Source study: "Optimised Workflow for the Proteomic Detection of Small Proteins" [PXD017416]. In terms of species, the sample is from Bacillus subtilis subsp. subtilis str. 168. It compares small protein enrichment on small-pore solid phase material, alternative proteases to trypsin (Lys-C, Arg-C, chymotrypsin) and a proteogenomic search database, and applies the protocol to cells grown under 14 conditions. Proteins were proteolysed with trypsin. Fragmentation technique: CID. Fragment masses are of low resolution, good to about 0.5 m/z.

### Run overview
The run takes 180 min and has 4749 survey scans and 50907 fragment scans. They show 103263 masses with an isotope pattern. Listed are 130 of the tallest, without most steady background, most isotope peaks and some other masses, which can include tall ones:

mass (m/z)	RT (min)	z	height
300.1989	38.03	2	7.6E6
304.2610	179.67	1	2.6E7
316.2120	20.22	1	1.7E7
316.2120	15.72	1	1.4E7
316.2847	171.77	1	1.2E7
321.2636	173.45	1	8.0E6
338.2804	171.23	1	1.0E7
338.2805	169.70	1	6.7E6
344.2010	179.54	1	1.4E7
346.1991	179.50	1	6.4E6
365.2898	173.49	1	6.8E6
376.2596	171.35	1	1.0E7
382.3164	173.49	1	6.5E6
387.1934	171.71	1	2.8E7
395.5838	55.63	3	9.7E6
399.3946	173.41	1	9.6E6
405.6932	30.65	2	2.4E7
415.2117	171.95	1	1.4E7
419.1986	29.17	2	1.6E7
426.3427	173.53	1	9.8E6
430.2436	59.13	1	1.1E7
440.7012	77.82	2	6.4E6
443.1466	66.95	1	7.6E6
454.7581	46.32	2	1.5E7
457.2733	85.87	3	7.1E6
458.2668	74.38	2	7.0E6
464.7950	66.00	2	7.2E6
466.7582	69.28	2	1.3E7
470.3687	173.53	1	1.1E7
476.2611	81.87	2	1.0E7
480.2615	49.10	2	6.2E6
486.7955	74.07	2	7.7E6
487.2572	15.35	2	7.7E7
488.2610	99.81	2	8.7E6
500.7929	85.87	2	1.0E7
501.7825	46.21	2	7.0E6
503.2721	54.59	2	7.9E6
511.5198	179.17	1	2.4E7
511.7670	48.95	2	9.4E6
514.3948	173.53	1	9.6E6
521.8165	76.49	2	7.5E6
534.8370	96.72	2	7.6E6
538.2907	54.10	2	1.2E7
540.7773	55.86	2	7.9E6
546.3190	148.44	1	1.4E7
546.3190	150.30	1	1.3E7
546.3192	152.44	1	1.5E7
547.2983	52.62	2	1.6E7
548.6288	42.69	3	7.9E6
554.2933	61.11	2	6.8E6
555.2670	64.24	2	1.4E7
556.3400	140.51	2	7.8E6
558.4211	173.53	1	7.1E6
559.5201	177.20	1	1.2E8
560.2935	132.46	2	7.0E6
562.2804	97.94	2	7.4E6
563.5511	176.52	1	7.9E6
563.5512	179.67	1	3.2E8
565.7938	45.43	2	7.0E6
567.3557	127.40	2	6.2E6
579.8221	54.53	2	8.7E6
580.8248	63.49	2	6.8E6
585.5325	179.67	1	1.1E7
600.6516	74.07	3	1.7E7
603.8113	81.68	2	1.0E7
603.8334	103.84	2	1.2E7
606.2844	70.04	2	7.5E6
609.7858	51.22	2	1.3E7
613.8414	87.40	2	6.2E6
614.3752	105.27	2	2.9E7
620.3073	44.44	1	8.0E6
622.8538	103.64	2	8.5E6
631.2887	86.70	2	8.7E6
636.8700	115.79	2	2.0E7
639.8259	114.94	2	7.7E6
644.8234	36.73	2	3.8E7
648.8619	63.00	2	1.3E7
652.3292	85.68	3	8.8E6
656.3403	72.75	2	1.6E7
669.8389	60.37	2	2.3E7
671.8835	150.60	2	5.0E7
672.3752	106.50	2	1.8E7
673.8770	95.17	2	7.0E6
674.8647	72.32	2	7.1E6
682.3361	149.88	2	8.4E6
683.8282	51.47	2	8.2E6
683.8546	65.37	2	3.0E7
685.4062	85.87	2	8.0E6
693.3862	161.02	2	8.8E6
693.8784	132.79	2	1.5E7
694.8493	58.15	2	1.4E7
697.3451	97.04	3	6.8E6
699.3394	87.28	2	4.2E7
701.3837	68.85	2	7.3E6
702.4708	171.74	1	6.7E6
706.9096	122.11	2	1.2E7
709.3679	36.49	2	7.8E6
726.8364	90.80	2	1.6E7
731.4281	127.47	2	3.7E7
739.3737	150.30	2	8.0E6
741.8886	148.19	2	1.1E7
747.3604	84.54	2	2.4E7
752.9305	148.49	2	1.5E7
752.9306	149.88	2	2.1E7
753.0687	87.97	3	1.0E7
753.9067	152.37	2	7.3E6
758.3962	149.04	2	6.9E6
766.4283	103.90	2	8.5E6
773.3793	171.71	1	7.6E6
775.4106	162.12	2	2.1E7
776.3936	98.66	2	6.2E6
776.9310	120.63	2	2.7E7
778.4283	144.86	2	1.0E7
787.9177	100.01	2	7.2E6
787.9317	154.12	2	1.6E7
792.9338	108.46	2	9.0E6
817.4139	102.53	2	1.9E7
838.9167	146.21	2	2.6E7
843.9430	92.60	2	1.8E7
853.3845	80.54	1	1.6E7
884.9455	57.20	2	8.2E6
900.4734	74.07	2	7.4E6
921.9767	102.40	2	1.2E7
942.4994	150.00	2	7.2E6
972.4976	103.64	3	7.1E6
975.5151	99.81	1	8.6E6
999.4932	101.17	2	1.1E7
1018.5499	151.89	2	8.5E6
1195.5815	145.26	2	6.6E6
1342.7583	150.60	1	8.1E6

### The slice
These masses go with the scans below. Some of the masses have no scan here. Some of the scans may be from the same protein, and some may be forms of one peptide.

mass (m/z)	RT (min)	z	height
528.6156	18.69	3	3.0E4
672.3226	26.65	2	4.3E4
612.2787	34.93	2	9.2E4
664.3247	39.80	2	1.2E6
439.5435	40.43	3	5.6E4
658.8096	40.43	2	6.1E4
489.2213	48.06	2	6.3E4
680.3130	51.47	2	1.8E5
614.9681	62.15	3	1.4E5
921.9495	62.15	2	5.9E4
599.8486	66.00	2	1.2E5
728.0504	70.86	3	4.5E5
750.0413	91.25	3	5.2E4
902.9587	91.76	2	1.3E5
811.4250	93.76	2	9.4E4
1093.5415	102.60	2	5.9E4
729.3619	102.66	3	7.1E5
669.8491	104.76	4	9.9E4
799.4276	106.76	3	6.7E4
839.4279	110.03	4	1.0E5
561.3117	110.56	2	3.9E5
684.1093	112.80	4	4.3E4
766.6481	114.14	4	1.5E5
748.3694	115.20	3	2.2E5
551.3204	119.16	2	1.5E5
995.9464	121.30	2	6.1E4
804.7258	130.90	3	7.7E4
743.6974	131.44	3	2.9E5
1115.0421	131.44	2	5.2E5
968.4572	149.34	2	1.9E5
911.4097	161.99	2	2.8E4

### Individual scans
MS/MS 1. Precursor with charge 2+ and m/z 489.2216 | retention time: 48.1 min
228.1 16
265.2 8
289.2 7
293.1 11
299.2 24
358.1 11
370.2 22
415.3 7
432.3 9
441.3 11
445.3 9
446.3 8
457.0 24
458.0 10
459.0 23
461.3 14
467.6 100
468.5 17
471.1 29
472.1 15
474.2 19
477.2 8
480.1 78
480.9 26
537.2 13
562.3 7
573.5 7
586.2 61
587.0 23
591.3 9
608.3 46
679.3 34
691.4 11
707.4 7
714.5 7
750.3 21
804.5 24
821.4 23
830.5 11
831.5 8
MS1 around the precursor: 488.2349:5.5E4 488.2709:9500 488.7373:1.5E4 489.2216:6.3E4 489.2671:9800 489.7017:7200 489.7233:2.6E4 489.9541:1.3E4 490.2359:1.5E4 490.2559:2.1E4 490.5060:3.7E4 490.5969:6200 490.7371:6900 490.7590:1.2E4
Fragment ions: 480.1 p-H2O²⁺, 608.3 y5, 679.3 y6, 299.2 b3, 821.4 y8, 370.2 b4, 750.3 y7, 228.1 b2, 537.2 y4, 441.3 b5
Best hit: [Carbamyl]-IAAAAC[Carbamidomethyl]DDK
Conf.: 85%
Lower-ranked matches: something unlisted, probability 15%

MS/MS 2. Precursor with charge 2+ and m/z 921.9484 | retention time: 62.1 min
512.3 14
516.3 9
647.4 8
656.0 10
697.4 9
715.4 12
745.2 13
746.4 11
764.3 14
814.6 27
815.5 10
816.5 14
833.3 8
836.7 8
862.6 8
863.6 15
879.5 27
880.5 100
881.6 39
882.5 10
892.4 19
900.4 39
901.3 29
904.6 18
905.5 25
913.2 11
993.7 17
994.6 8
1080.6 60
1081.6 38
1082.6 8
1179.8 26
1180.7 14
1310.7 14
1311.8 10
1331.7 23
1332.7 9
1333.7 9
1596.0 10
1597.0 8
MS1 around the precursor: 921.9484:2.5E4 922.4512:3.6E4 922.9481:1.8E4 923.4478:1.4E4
Fragment ions: 880.5 y7, 1080.6 y9, 881.6 y7 isotope, 1081.6 y9 isotope, 814.6 y14²⁺, 1179.8 y10, 1331.7 b12, 993.7 y8, 863.6 y7-NH3, 1180.7 y10 isotope, 512.3 y4, 1310.7 y11, 764.3 y13²⁺, 913.2 p-H2O²⁺, 1311.8 y11 isotope, 656.0 y11²⁺, 1332.7 b12 isotope, 516.3 b5-NH3, 862.6 y7-H2O or y15-H2O²⁺, 833.3 b8-NH3, 647.4 b6-NH3, 994.6 y8 isotope
Best hit: TNTTDMVSIPRDTYTK
Conf.: 99%

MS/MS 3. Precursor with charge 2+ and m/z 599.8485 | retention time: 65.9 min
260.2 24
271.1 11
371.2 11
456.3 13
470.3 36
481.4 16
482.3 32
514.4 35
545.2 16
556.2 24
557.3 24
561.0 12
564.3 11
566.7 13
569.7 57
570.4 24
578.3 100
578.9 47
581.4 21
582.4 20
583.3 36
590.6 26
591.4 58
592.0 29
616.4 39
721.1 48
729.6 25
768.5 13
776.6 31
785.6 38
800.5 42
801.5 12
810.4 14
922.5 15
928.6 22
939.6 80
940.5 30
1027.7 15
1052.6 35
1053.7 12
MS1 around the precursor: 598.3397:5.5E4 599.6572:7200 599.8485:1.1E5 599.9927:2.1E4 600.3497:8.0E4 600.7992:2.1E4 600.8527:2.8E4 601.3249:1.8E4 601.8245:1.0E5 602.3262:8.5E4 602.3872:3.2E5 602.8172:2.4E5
Fragment ions: 939.6 b8, 800.5 y7, 616.4 y5, 583.3 b5, 470.3 b4, 514.4 y9²⁺, 1052.6 b9, 940.5 b8 isotope, 729.6 y6, 260.2 y2, 928.6 y8, 545.2 y4, 922.5 b8-NH3, 1027.7 y9, 810.4 b7, 801.5 y7 isotope, 1053.7 b9 isotope, 371.2 a3 or y3-H2O, 271.1 b2
Best hit: [Carbamyl]-QVQAIAREIK
Conf.: 90%

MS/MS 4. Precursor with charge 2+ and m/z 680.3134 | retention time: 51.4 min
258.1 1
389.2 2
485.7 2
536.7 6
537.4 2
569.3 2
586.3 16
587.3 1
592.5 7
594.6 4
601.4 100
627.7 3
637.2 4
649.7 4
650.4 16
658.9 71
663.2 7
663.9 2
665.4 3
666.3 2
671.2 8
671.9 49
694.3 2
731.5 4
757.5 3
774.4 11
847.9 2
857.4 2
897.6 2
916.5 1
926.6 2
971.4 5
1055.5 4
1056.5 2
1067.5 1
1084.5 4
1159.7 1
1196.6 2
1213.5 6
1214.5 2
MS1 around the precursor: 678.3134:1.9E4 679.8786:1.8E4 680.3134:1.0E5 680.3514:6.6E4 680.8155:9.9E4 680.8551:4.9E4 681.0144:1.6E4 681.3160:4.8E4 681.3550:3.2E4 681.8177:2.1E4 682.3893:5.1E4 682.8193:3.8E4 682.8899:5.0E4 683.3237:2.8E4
Fragment ions: 601.4 y9²⁺, 592.5 y9-H2O²⁺, 536.7 y8²⁺, 1213.5 b9, 971.4 b7, 1084.5 b8, 1055.5 y8-NH3, 857.4 b6, 1214.5 b9 isotope, 1196.6 b9-NH3, 694.3 b5, 1056.5 y8-NH3 isotope, 389.2 y3
Best hit: [Carbamyl]-DERSYYNLEK
Conf.: 80%
Lower-ranked matches: something unlisted, probability 20%

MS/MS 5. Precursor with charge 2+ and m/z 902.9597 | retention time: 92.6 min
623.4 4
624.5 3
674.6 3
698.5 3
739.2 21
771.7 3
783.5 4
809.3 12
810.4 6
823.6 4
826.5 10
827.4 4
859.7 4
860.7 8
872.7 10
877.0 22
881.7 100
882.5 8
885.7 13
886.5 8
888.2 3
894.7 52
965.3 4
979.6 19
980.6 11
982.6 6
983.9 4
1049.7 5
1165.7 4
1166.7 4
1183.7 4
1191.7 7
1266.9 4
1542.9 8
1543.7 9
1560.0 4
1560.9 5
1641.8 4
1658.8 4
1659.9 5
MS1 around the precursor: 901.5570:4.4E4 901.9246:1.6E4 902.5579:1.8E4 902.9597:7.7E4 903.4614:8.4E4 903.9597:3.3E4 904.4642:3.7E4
Fragment ions: 739.2 y13²⁺, 979.6 y9, 809.3 b7-NH3, 980.6 y9 isotope, 826.5 b7, 1543.7 b14-NH3 isotope, 1542.9 b14-NH3, 1191.7 y11, 810.4 b7-NH3 isotope, 982.6 b9, 1560.9 b14 isotope, 1560.0 b14, 1165.7 b11-NH3, 1641.8 b15-NH3, 623.4 y5, 1266.9 b12-NH3, 1166.7 b11-NH3 isotope, 1658.8 b15, 827.4 b7 isotope, 823.6 y7, 674.6 y12²⁺
Best hit: [Carbamyl]-GVEERPDGVTVTFEVK
Conf.: 85%
Lower-ranked matches: something unlisted, probability 15%

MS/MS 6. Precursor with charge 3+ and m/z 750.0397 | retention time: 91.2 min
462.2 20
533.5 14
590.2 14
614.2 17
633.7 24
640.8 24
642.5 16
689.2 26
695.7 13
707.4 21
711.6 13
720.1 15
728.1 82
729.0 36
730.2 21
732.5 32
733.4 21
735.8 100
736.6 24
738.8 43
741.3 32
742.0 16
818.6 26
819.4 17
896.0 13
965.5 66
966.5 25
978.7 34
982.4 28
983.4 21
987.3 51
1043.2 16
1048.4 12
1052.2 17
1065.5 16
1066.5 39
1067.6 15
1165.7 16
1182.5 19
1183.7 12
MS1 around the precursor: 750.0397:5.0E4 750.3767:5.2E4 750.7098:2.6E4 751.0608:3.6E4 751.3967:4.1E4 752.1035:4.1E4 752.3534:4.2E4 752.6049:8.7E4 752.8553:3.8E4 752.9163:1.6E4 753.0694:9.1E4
Against scan 5, this peptide measures about 443.19 Da heavier. The peaks in common include that scan's b9. Shifted by that mass, divided by the ion's charge: scan 5's y5 to 1066.5 (y9 here), y12²⁺ to 896.0 (y16²⁺ here).
Fragment ions: 965.5 y8, 987.3 b18²⁺, 1066.5 y9, 982.4 b9, 689.2 y6, 966.5 y8 isotope, 640.8 y17³⁺, 983.4 b9 isotope, 462.2 y4, 1182.5 b11, 614.2 b5, 642.5 b12²⁺, 1165.7 y10, 1065.5 b10-H2O or y19-H2O²⁺, 1067.6 y9 isotope, 590.2 y5, 896.0 y16²⁺, 1183.7 b11 isotope
Best hit: [Carbamyl]-GVEERPDGVTVTFEVKGEEK
Conf.: 80%
Lower-ranked matches: something unlisted, probability 20%

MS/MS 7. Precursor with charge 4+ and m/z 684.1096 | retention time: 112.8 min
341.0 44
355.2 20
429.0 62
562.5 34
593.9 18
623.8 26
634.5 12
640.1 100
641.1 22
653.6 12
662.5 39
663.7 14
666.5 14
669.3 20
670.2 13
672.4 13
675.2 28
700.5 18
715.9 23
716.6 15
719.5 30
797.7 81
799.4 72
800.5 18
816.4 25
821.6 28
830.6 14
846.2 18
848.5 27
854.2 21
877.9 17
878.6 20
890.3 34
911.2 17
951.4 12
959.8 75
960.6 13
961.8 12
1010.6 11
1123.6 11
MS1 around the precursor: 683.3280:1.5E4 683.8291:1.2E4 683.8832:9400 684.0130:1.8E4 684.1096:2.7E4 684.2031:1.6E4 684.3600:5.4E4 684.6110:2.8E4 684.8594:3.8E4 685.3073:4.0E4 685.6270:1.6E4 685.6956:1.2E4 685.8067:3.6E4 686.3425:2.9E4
Fragment ions: 640.1 y18³⁺, 797.7 y15²⁺, 959.8 y18²⁺, 799.4 b6-NH3, 662.5 y6, 719.5 y7, 821.6 b14-H2O²⁺, 848.5 y8, 623.8 y12²⁺, 816.4 b6, 715.9 y14²⁺, 854.2 y16²⁺, 355.2 y3, 800.5 b6-NH3 isotope, 911.2 y17²⁺, 830.6 b14²⁺, 663.7 y6 isotope, 1123.6 b9-NH3
Best hit: [Carbamidomethyl]-QC[Carbamidomethyl]RTNVPNIYAIGDIIEGPPLAHK
Conf.: 45%
Lower-ranked matches: something unlisted, probability 55%

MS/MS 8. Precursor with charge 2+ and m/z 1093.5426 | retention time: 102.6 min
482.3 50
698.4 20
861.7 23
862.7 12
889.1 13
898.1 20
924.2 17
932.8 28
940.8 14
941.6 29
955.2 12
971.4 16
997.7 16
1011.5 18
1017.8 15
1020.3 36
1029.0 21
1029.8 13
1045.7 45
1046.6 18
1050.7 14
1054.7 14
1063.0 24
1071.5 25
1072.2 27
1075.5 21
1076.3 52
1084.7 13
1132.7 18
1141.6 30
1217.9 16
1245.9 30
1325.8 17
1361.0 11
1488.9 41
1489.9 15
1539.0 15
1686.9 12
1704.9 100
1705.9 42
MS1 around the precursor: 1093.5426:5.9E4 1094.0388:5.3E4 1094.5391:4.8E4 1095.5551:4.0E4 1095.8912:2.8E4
Fragment ions: 1704.9 b16, 482.3 y4, 1045.7 b10, 1705.9 b16 isotope, 1488.9 b14, 1020.3 y19²⁺, 1141.6 y10, 1245.9 b12, 941.6 y8, 932.8 b9, 861.7 b8, 698.4 y6, 898.1 y17²⁺, 1046.6 b10 isotope, 1132.7 b11, 1325.8 y12, 1489.9 b14 isotope, 1539.0 y14, 1054.7 y9, 1084.7 p-H2O²⁺, 889.1 y17-H2O²⁺, 955.2 b18²⁺, 1686.9 b16-H2O
Best hit: FPFAANGRALSLNETDGFMK
Conf.: 99%

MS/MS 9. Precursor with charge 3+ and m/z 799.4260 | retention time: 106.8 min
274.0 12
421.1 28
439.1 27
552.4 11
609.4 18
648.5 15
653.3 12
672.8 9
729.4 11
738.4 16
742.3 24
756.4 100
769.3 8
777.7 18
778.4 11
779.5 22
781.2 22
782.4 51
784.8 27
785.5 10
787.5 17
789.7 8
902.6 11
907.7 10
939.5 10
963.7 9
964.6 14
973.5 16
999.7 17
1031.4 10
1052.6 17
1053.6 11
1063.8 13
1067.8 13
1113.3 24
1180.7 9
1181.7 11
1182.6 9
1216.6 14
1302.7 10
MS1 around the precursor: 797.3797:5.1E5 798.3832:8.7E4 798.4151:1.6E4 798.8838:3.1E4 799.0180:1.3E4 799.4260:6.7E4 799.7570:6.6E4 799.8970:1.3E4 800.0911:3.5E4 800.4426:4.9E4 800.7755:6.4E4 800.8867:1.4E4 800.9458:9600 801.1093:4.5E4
Compared with scan 3, this peptide measures about 1197.57 Da heavier. The peaks in common include that scan's b8 and b9. Moved by the same mass, divided by the ion's charge: scan 3's y9²⁺ to 1113.3 (y20²⁺ here).
Fragment ions: 782.4 a7, 1113.3 y20²⁺, 1052.6 b9, 787.5 y7, 999.7 y18²⁺, 973.5 y9, 648.5 b11²⁺, 1216.6 y11, 1063.8 y19²⁺, 1053.6 b9 isotope, 902.6 y8, 729.4 y13²⁺, 907.7 y16²⁺, 939.5 b8, 672.8 y12²⁺, 1180.7 b10
Best hit: [Carbamyl]-QVQAIAREIKDQADENGIQVK
Conf.: 85%
Lower-ranked matches: something unlisted, probability 15%

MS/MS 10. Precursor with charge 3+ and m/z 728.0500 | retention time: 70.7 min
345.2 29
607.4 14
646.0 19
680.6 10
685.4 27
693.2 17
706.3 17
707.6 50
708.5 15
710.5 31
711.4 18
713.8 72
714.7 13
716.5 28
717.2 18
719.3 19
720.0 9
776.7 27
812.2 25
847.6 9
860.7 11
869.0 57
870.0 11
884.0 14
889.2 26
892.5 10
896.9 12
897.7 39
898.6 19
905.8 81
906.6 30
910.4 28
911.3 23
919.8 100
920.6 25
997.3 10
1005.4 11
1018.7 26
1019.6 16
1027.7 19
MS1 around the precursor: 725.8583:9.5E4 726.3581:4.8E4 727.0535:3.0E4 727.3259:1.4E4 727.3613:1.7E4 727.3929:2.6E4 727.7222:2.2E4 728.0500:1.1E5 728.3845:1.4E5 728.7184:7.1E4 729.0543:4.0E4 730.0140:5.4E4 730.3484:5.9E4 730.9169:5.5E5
Fragment ions: -
Best hit: no confident match

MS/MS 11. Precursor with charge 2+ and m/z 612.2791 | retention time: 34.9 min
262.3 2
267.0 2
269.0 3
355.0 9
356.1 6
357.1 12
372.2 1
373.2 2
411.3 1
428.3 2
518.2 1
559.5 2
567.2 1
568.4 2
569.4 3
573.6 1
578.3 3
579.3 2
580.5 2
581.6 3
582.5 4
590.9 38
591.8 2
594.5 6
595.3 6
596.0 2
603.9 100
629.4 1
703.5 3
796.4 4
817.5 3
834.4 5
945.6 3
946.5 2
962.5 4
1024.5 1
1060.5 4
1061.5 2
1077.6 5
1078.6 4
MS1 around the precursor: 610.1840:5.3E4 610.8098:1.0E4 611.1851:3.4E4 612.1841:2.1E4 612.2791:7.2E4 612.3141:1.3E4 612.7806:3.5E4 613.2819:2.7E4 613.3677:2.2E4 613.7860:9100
Fragment ions: 355.0 y6²⁺, 1077.6 b9, 834.4 b7, 1060.5 b9-NH3, 1078.6 b9 isotope, 796.4 y7, 962.5 b8, 703.5 b6, 945.6 b8-NH3, 578.3 y5, 817.5 b7-NH3, 373.2 y3-NH3, 1061.5 b9-NH3 isotope, 262.3 y2, 946.5 b8-NH3 isotope, 428.3 b3, 411.3 b3-NH3
Best hit: [Carbamyl]-RVESMGMQDK
Conf.: 85%
Lower-ranked matches: something unlisted, probability 15%

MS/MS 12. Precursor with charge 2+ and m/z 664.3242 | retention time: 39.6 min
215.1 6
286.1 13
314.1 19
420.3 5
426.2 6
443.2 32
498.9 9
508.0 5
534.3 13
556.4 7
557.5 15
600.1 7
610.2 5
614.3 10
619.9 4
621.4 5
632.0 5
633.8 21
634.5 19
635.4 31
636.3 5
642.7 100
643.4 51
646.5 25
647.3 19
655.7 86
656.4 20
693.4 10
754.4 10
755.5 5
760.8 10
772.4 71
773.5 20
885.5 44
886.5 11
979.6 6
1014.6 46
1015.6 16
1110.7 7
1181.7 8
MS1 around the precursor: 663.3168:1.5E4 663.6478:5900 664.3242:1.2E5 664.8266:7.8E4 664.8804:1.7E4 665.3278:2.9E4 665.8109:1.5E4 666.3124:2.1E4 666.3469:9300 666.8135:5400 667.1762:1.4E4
Fragment ions: 655.7 p-H2O²⁺, 772.4 y7, 1014.6 y9, 885.5 y8, 443.2 b4, 635.4 y6, 773.5 y7 isotope, 314.1 b3, 1015.6 y9 isotope, 557.5 y10²⁺, 534.3 y5, 286.1 a3, 886.5 y8 isotope, 693.4 b6, 614.3 y11²⁺, 754.4 y7-H2O, 498.9 y9-H2O²⁺, 1181.7 b11, 556.4 b5, 1110.7 b10, 979.6 b9, 426.2 b4-NH3, 215.1 b2, 508.0 y9²⁺, 420.3 y4, 636.3 y6 isotope
Best hit: [Carbamyl]-GNVEIHTNAMAK
Conf.: 85%
Lower-ranked matches: something unlisted, probability 15%

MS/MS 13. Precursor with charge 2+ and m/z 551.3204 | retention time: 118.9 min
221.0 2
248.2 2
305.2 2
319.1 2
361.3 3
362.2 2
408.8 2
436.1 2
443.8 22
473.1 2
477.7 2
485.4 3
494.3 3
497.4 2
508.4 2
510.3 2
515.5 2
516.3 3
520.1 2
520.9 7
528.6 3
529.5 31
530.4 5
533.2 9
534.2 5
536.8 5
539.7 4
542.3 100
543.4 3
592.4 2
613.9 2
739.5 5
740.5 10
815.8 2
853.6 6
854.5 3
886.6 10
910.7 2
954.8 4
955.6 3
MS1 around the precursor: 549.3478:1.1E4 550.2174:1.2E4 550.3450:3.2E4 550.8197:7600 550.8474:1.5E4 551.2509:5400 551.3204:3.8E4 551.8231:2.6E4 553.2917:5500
Fragment ions: 542.3 p-H2O²⁺, 443.8 y8²⁺, 886.6 y8, 494.3 y9²⁺
Best hit: [Carbamyl]-ATPIIMLTAK
Conf.: 85%
Lower-ranked matches: something unlisted, probability 15%

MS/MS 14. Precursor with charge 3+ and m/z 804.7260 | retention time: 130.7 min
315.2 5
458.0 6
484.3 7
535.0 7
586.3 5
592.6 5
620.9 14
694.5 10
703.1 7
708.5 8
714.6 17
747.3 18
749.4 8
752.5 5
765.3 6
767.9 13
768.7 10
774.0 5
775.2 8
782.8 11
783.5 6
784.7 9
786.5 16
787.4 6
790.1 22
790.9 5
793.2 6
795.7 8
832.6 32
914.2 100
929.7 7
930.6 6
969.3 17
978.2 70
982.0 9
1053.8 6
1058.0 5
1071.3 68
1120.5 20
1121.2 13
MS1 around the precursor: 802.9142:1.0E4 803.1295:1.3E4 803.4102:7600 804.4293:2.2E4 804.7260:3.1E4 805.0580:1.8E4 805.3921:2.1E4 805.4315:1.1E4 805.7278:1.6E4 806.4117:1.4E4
Fragment ions: 914.2 y15²⁺, 978.2 y16²⁺, 1071.3 y17²⁺, 832.6 y14²⁺, 1120.5 y18²⁺, 747.3 y18³⁺, 714.6 y17³⁺, 969.3 y16-H2O²⁺ or y16-NH3²⁺, 620.9 y11²⁺, 767.9 y13²⁺, 694.5 y12²⁺, 749.4 b5, 535.0 y9²⁺, 484.3 y4, 586.3 b4, 592.6 y10²⁺
Best hit: [Carbamyl]-EVWQYEFFGDLRTVDTHVK
Conf.: 85%
Lower-ranked matches: something unlisted, probability 15%

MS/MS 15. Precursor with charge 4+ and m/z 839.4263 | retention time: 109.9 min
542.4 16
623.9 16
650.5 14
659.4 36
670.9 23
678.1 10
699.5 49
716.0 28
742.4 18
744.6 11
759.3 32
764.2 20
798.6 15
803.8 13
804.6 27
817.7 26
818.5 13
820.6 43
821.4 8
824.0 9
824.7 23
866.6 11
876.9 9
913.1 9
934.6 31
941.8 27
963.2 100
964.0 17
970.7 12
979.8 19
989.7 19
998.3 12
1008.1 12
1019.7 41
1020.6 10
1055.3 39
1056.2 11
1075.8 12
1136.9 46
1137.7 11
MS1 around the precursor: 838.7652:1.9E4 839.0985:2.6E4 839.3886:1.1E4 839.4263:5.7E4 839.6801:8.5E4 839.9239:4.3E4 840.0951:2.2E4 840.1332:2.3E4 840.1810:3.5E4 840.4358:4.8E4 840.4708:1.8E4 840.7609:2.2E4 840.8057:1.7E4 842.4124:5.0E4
Fragment ions: 963.2 y18²⁺, 699.5 y13²⁺, 1136.9 y21²⁺, 820.6 y15²⁺, 1019.7 y19²⁺, 1055.3 y20²⁺, 659.4 b11²⁺, 759.3 b6, 934.6 y17²⁺, 716.0 b12²⁺, 670.9 y12²⁺, 764.2 y14²⁺, 979.8 b17²⁺, 742.4 b6-NH3, 623.9 b10²⁺, 542.4 b9²⁺, 1008.1 b18²⁺, 744.6 b13²⁺, 876.9 y16²⁺
Best hit: QC[Carbamidomethyl]RTNVPNIYAIGDIIEGPPLAHK[Carbamyl]ASYEGK
Conf.: 30%
Lower-ranked matches: something unlisted, probability 70%

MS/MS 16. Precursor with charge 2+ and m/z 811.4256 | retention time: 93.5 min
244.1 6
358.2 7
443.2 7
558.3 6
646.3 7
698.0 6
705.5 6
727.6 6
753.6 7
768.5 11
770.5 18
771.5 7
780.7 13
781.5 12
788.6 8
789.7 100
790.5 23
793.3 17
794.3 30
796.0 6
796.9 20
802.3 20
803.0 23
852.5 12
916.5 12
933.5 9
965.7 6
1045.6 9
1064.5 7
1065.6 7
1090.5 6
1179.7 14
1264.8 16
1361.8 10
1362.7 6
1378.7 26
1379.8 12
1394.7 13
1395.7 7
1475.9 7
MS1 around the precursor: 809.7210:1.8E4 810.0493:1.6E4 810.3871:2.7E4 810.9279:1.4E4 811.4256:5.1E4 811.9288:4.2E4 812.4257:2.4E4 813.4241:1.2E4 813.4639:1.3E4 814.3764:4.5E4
Fragment ions: 1378.7 b12, 802.3 p-H2O²⁺, 770.5 b7, 1264.8 b11, 1179.7 y10, 916.5 b8-NH3, 852.5 y7, 1379.8 b12 isotope, 1361.8 b12-NH3, 933.5 b8, 771.5 b7 isotope, 358.2 y3, 1475.9 b13, 1064.5 b9, 753.6 b7-NH3, 443.2 b4, 1362.7 b12-NH3 isotope, 244.1 y2, 965.7 y8, 558.3 y5
Best hit: [Carbamyl]-GRADTLIYMTVNPK
Conf.: 85%
Lower-ranked matches: something unlisted, probability 15%

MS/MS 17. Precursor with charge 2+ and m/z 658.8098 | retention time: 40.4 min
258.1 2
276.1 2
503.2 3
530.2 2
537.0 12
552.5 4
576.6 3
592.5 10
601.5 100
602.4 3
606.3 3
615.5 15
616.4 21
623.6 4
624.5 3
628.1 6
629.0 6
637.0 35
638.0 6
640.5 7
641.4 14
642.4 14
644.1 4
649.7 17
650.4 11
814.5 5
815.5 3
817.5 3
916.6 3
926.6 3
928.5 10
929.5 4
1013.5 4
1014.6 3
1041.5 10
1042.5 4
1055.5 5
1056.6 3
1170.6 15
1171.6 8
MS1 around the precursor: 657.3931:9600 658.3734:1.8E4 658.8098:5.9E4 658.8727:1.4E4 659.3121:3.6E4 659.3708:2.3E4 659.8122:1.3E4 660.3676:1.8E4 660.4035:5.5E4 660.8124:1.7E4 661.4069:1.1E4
Fragment ions: 601.5 y9²⁺, 649.7 p-H2O²⁺, 1170.6 b9, 537.0 y8²⁺, 592.5 y9-H2O²⁺, 1041.5 b8, 928.5 b7, 1171.6 b9 isotope, 1055.5 y8-NH3, 814.5 b6, 1013.5 a8, 929.5 b7 isotope, 1042.5 b8 isotope, 503.2 y4, 916.6 y7, 1056.6 y8-NH3 isotope, 815.5 b6 isotope, 276.1 y2
Best hit: DERSYYNLEK
Conf.: 99%

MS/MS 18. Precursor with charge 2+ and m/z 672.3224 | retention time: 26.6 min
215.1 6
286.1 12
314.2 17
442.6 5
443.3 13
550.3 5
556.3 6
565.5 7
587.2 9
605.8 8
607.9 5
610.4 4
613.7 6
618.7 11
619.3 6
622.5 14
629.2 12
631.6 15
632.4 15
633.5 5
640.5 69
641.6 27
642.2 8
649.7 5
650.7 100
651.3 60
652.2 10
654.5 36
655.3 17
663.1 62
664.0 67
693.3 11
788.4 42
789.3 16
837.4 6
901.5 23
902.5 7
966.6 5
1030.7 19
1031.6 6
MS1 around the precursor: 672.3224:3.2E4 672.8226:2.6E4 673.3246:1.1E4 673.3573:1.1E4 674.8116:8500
Relative to scan 12, this peptide measures about 16.00 Da heavier. The peaks in common include that scan's b2, b3, b4, b5 and b6. Moved by the same mass: that scan's y5 to 550.3, y6 to 651.3, y7 to 788.4, y8 to 901.5, y9 to 1030.7.
Fragment ions: 663.1 p-H2O²⁺, 651.3 y6, 788.4 y7, 901.5 y8, 1030.7 y9, 314.2 b3, 789.3 y7 isotope, 622.5 y11²⁺, 443.3 b4, 286.1 a3, 693.3 b6, 652.2 y6 isotope, 565.5 y10²⁺, 902.5 y8 isotope, 556.3 b5, 215.1 b2, 1031.6 y9 isotope, 550.3 y5
Best hit: [Carbamyl]-GNVEIHTNAM[Oxidation]AK
Conf.: 85%
Lower-ranked matches: something unlisted, probability 15%

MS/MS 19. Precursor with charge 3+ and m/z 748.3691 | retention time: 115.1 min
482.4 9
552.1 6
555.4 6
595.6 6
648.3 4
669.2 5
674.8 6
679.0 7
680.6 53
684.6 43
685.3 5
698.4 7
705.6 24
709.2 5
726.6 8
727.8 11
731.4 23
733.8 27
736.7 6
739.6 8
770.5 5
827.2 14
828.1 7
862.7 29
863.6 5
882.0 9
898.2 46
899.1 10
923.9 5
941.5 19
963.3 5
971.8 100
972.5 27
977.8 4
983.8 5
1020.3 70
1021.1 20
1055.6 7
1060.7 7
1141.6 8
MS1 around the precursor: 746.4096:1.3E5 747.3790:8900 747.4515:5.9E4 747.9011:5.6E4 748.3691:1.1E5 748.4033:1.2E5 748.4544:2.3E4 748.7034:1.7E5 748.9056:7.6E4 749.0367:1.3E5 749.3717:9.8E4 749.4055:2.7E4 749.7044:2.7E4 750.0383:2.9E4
Against scan 8, this peptide measures about 57.01 Da heavier. Recurring here: scan 8's y4, y6, y8, y10, y17²⁺ and y19²⁺. Moved by the same mass, divided by the ion's charge: scan 8's b18²⁺ to 983.8.
Fragment ions: 971.8 y18²⁺, 1020.3 y19²⁺, 680.6 y19³⁺, 898.2 y17²⁺, 862.7 y16²⁺, 941.5 y8, 827.2 y15²⁺, 482.4 y4, 1141.6 y10, 698.4 y6, 595.6 b11²⁺, 709.2 b13²⁺, 983.8 b18²⁺
Best hit: [Carbamidomethyl]-FPFAANGRALSLNETDGFMK
Conf.: 85%
Lower-ranked matches: something unlisted, probability 15%

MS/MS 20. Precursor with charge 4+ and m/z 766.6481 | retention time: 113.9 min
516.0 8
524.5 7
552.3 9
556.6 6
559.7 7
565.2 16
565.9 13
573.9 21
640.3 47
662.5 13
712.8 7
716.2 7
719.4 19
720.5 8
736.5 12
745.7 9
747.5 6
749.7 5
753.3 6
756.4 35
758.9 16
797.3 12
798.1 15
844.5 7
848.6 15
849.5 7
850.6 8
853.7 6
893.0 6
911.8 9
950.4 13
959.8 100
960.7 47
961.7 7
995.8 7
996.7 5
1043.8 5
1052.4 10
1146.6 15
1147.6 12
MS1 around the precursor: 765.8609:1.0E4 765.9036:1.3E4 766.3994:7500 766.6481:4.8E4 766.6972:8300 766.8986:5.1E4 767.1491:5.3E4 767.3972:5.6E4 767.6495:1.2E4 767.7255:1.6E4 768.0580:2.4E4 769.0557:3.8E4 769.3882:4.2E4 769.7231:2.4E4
Fragment ions: 959.8 y18²⁺, 640.3 y18³⁺, 573.9 b9²⁺, 719.4 y7, 848.6 y8, 1146.6 b9, 662.5 y6, 1147.6 b9 isotope, 1052.4 b18²⁺, 720.5 y7 isotope, 716.2 y14²⁺, 524.5 b8²⁺, 849.5 y8 isotope, 995.8 b17²⁺, 893.0 y24³⁺
Best hit: [Carbamyl]-TDKQC[Carbamidomethyl]RTNVPNIYAIGDIIEGPPLAHK
Conf.: 55%
Lower-ranked matches: TDK[Carbamyl]QC[Carbamidomethyl]RTNVPNIYAIGDIIEGPPLAHK, probability 15%; something unlisted, probability 30%
Too few site-determining ions to place the modification firmly.

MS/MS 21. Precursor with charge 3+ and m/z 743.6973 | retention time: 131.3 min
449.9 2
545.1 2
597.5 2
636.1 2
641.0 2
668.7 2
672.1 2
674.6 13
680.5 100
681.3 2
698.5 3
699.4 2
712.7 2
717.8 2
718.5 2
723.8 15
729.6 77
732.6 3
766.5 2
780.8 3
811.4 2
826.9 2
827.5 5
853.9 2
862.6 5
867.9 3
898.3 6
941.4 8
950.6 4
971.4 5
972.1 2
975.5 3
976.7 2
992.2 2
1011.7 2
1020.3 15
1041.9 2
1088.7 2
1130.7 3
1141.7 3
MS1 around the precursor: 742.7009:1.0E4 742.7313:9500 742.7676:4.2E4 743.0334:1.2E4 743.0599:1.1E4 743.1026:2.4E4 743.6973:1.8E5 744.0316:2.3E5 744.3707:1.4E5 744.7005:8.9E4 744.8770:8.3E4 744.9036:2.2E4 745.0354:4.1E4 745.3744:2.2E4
Relative to scan 19, this peptide measures about 14.02 Da lighter. The peaks in common include that scan's y6, y8, y10, y16²⁺, y17²⁺, y19²⁺ and y19³⁺.
Fragment ions: 680.5 y19³⁺, 1020.3 y19²⁺, 674.6 y19-H2O³⁺ or b6-NH3, 941.4 y8, 898.3 y17²⁺, 862.6 y16²⁺, 827.5 y7, 1141.7 y10, 975.5 b9, 698.5 y6, 732.6 y13-H2O²⁺, 1088.7 b10
Best hit: [Carbamyl]-FPFAANGRALSLNETDGFMK
Conf.: 85%
Lower-ranked matches: something unlisted, probability 15%

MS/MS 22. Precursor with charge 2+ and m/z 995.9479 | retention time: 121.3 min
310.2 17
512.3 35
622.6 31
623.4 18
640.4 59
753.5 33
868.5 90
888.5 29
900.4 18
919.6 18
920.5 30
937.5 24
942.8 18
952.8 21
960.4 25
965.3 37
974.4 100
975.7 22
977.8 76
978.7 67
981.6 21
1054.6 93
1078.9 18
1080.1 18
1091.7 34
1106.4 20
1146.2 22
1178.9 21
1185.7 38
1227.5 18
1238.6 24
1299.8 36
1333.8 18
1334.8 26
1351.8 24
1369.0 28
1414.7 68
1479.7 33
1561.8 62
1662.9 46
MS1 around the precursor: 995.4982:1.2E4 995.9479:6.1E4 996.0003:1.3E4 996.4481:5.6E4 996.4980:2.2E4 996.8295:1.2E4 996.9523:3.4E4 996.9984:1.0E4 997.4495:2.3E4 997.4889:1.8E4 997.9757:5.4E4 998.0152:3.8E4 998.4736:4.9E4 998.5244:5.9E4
Fragment ions: 1054.6 y8, 868.5 y7, 1414.7 y11, 1561.8 y12, 640.4 y5, 1662.9 y13, 1185.7 y9, 1299.8 y10, 512.3 y4, 753.5 y6, 1479.7 b12, 920.5 b8-NH3, 888.5 y14²⁺, 1334.8 b11-NH3, 937.5 b8, 1238.6 b10, 1351.8 b11, 919.6 b8-H2O, 1333.8 b11-H2O, 310.2 y2
Best hit: TNLTFDNMWDIQSDYK
Conf.: 99%

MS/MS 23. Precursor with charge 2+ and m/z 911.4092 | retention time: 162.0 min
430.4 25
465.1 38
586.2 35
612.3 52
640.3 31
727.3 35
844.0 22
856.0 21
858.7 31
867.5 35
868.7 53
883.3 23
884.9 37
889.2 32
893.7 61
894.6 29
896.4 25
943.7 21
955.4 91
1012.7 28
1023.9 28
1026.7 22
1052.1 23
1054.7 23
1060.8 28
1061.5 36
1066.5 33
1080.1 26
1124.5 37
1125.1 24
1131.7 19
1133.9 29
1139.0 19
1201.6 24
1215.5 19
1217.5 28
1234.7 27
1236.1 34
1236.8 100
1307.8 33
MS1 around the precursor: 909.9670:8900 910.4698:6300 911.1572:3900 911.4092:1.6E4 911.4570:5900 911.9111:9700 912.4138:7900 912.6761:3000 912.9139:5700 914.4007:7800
Fragment ions: 1236.8 y11, 955.4 y8, 612.3 y5, 465.1 y4, 586.2 b5, 867.5 b8, 727.3 y6, 1307.8 y12, 1026.7 y9
Best hit: [Carbamyl]-LWGDAPLADLDFGM[Oxidation]NQ
Conf.: 35%
Lower-ranked matches: something unlisted, probability 65%

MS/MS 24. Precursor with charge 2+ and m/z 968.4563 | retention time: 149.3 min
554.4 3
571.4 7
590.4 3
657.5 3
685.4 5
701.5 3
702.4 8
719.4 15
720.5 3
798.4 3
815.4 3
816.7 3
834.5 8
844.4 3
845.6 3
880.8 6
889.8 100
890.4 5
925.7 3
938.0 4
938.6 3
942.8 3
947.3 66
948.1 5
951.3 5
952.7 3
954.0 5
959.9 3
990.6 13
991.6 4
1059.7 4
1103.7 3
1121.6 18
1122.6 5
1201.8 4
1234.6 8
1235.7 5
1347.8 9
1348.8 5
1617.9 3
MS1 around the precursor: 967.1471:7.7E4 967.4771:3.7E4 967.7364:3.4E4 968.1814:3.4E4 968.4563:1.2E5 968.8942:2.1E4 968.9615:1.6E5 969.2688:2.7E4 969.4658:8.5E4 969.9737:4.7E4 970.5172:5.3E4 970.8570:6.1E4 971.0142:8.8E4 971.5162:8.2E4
Fragment ions: 889.8 y16²⁺, 1121.6 y10, 719.4 y6, 990.6 y9, 1347.8 y12, 1234.6 y11, 834.5 y7, 702.4 b6, 571.4 b5-H2O, 1122.6 y10 isotope, 1235.7 y11 isotope, 1348.8 y12 isotope, 685.4 b6-NH3, 991.6 y9 isotope, 815.4 b7, 720.5 y6 isotope, 1617.9 b14, 701.5 y6-H2O, 1103.7 y10-H2O, 590.4 y5
Best hit: [Carbamyl]-DPFSVLIMGVDERDGDK
Conf.: 85%
Lower-ranked matches: something unlisted, probability 15%

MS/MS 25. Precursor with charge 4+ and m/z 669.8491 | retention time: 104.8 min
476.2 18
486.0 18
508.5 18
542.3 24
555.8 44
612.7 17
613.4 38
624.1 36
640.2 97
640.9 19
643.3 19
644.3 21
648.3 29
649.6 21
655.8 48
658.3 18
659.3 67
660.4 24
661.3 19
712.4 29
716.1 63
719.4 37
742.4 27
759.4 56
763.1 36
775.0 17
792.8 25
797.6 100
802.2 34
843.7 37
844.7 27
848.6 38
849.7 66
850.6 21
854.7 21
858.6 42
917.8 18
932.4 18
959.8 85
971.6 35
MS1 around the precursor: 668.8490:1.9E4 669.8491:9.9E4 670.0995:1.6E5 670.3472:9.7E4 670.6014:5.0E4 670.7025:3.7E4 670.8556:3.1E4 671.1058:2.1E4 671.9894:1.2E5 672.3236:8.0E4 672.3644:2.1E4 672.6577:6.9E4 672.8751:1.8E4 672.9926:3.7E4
Fragment ions: 797.6 y15²⁺, 640.2 y18³⁺, 959.8 y18²⁺, 659.3 b11²⁺, 716.1 y14²⁺ or b12²⁺, 759.4 b6, 858.6 b15²⁺, 848.6 y8, 719.4 y7, 624.1 y12²⁺ or b10²⁺, 802.2 b14²⁺, 742.4 b6-NH3, 542.3 b9²⁺, 644.3 y6-H2O, 643.3 b5-NH3, 486.0 b8²⁺
Best hit: QC[Carbamidomethyl]RTNVPNIYAIGDIIEGPPLAHK
Conf.: 90%

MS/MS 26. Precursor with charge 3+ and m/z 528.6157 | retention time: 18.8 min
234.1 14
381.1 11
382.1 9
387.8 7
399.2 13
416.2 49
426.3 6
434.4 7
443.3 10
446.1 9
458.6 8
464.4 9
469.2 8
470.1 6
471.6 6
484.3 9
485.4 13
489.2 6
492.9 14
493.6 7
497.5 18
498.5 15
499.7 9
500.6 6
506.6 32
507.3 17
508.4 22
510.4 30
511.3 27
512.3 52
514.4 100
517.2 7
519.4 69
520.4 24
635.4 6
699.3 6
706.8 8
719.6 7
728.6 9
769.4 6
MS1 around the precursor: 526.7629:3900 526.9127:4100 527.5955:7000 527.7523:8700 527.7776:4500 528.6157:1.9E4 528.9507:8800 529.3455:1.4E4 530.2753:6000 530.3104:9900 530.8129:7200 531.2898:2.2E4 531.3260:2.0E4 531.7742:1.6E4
Fragment ions: 443.3 y8²⁺ or a4, 706.8 y13²⁺, 719.6 b13²⁺, 434.4 y8-H2O²⁺, 635.4 y6, 699.3 b6
Best hit: K[Carbamyl]KGNVEIHTNAMAK
Conf.: 25%
Lower-ranked matches: [Carbamyl]-KKGNVEIHTNAMAK, probability 10%; something unlisted, probability 65%
Too few site-determining ions to place the modification firmly.

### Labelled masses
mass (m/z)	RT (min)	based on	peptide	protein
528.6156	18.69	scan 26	K[Carbamyl]KGNVEIHTNAMAK (only a guess)	pdhD, if the peptide is right
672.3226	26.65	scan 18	[Carbamyl]-GNVEIHTNAM[Oxidation]AK	pdhD
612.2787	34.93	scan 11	[Carbamyl]-RVESMGMQDK	nusG
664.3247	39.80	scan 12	[Carbamyl]-GNVEIHTNAMAK	pdhD
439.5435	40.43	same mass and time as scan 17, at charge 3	DERSYYNLEK	rsfS
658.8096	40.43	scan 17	DERSYYNLEK	rsfS
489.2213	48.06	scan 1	[Carbamyl]-IAAAAC[Carbamidomethyl]DDK	rsfS
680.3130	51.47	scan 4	[Carbamyl]-DERSYYNLEK (uncertain)	rsfS, if the peptide is right
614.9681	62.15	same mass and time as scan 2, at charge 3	TNTTDMVSIPRDTYTK	tagU
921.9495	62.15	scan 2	TNTTDMVSIPRDTYTK	tagU
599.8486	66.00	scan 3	[Carbamyl]-QVQAIAREIK	rsfS
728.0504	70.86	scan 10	unlabelled	-
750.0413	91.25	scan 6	[Carbamyl]-GVEERPDGVTVTFEVKGEEK (uncertain)	pdhD, if the peptide is right
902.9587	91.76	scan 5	[Carbamyl]-GVEERPDGVTVTFEVK	pdhD
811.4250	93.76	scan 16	[Carbamyl]-GRADTLIYMTVNPK	tagU
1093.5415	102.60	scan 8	FPFAANGRALSLNETDGFMK	pdhD
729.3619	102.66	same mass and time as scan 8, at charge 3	FPFAANGRALSLNETDGFMK	pdhD
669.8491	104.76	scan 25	QC[Carbamidomethyl]RTNVPNIYAIGDIIEGPPLAHK	pdhD
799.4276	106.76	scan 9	[Carbamyl]-QVQAIAREIKDQADENGIQVK	rsfS
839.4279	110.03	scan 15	QC[Carbamidomethyl]RTNVPNIYAIGDIIEGPPLAHK[Carbamyl]ASYEGK (only a guess)	pdhD, if the peptide is right
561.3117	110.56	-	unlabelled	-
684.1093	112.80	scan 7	[Carbamidomethyl]-QC[Carbamidomethyl]RTNVPNIYAIGDIIEGPPLAHK (only a guess)	pdhD, if the peptide is right
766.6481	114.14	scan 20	[Carbamyl]-TDKQC[Carbamidomethyl]RTNVPNIYAIGDIIEGPPLAHK (uncertain)	pdhD, if the peptide is right
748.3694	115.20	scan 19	[Carbamidomethyl]-FPFAANGRALSLNETDGFMK	pdhD
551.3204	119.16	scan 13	[Carbamyl]-ATPIIMLTAK	resD
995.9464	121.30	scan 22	TNLTFDNMWDIQSDYK	tagU
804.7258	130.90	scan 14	[Carbamyl]-EVWQYEFFGDLRTVDTHVK	resD
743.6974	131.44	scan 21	[Carbamyl]-FPFAANGRALSLNETDGFMK	pdhD
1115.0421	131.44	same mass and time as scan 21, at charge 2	[Carbamyl]-FPFAANGRALSLNETDGFMK	pdhD
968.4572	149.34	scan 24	[Carbamyl]-DPFSVLIMGVDERDGDK	tagU
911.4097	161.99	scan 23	[Carbamyl]-LWGDAPLADLDFGM[Oxidation]NQ (only a guess)	rsfS, if the peptide is right

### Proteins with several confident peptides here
- Scans 1, 3, 9 and 17: 4 peptides of Ribosomal silencing factor RsfS (rsfS, P54457). These scans cover residues 9-17, 47-67 and 93-102 of its 118 residues. Scans 4 and 23 may belong here too.
- Scans 2, 16, 22 and 24: 4 peptides of Polyisoprenyl-teichoic acid--peptidoglycan teichoic acid transferase TagU (tagU, Q02115). These scans cover residues 65-111 and 247-262 of its 306 residues.
- Scans 5, 8, 12, 18, 19, 21 and 25: 4 peptides of Dihydrolipoyl dehydrogenase (pdhD, P21880). These scans cover residues 231-258, 302-325 and 381-400 of its 470 residues. Scans 6, 7, 15, 20 and 26 may belong here too.
- Scans 13 and 14: 2 peptides of Transcriptional regulatory protein ResD (resD, P35163). These scans cover residues 77-86 and 190-208 of its 240 residues.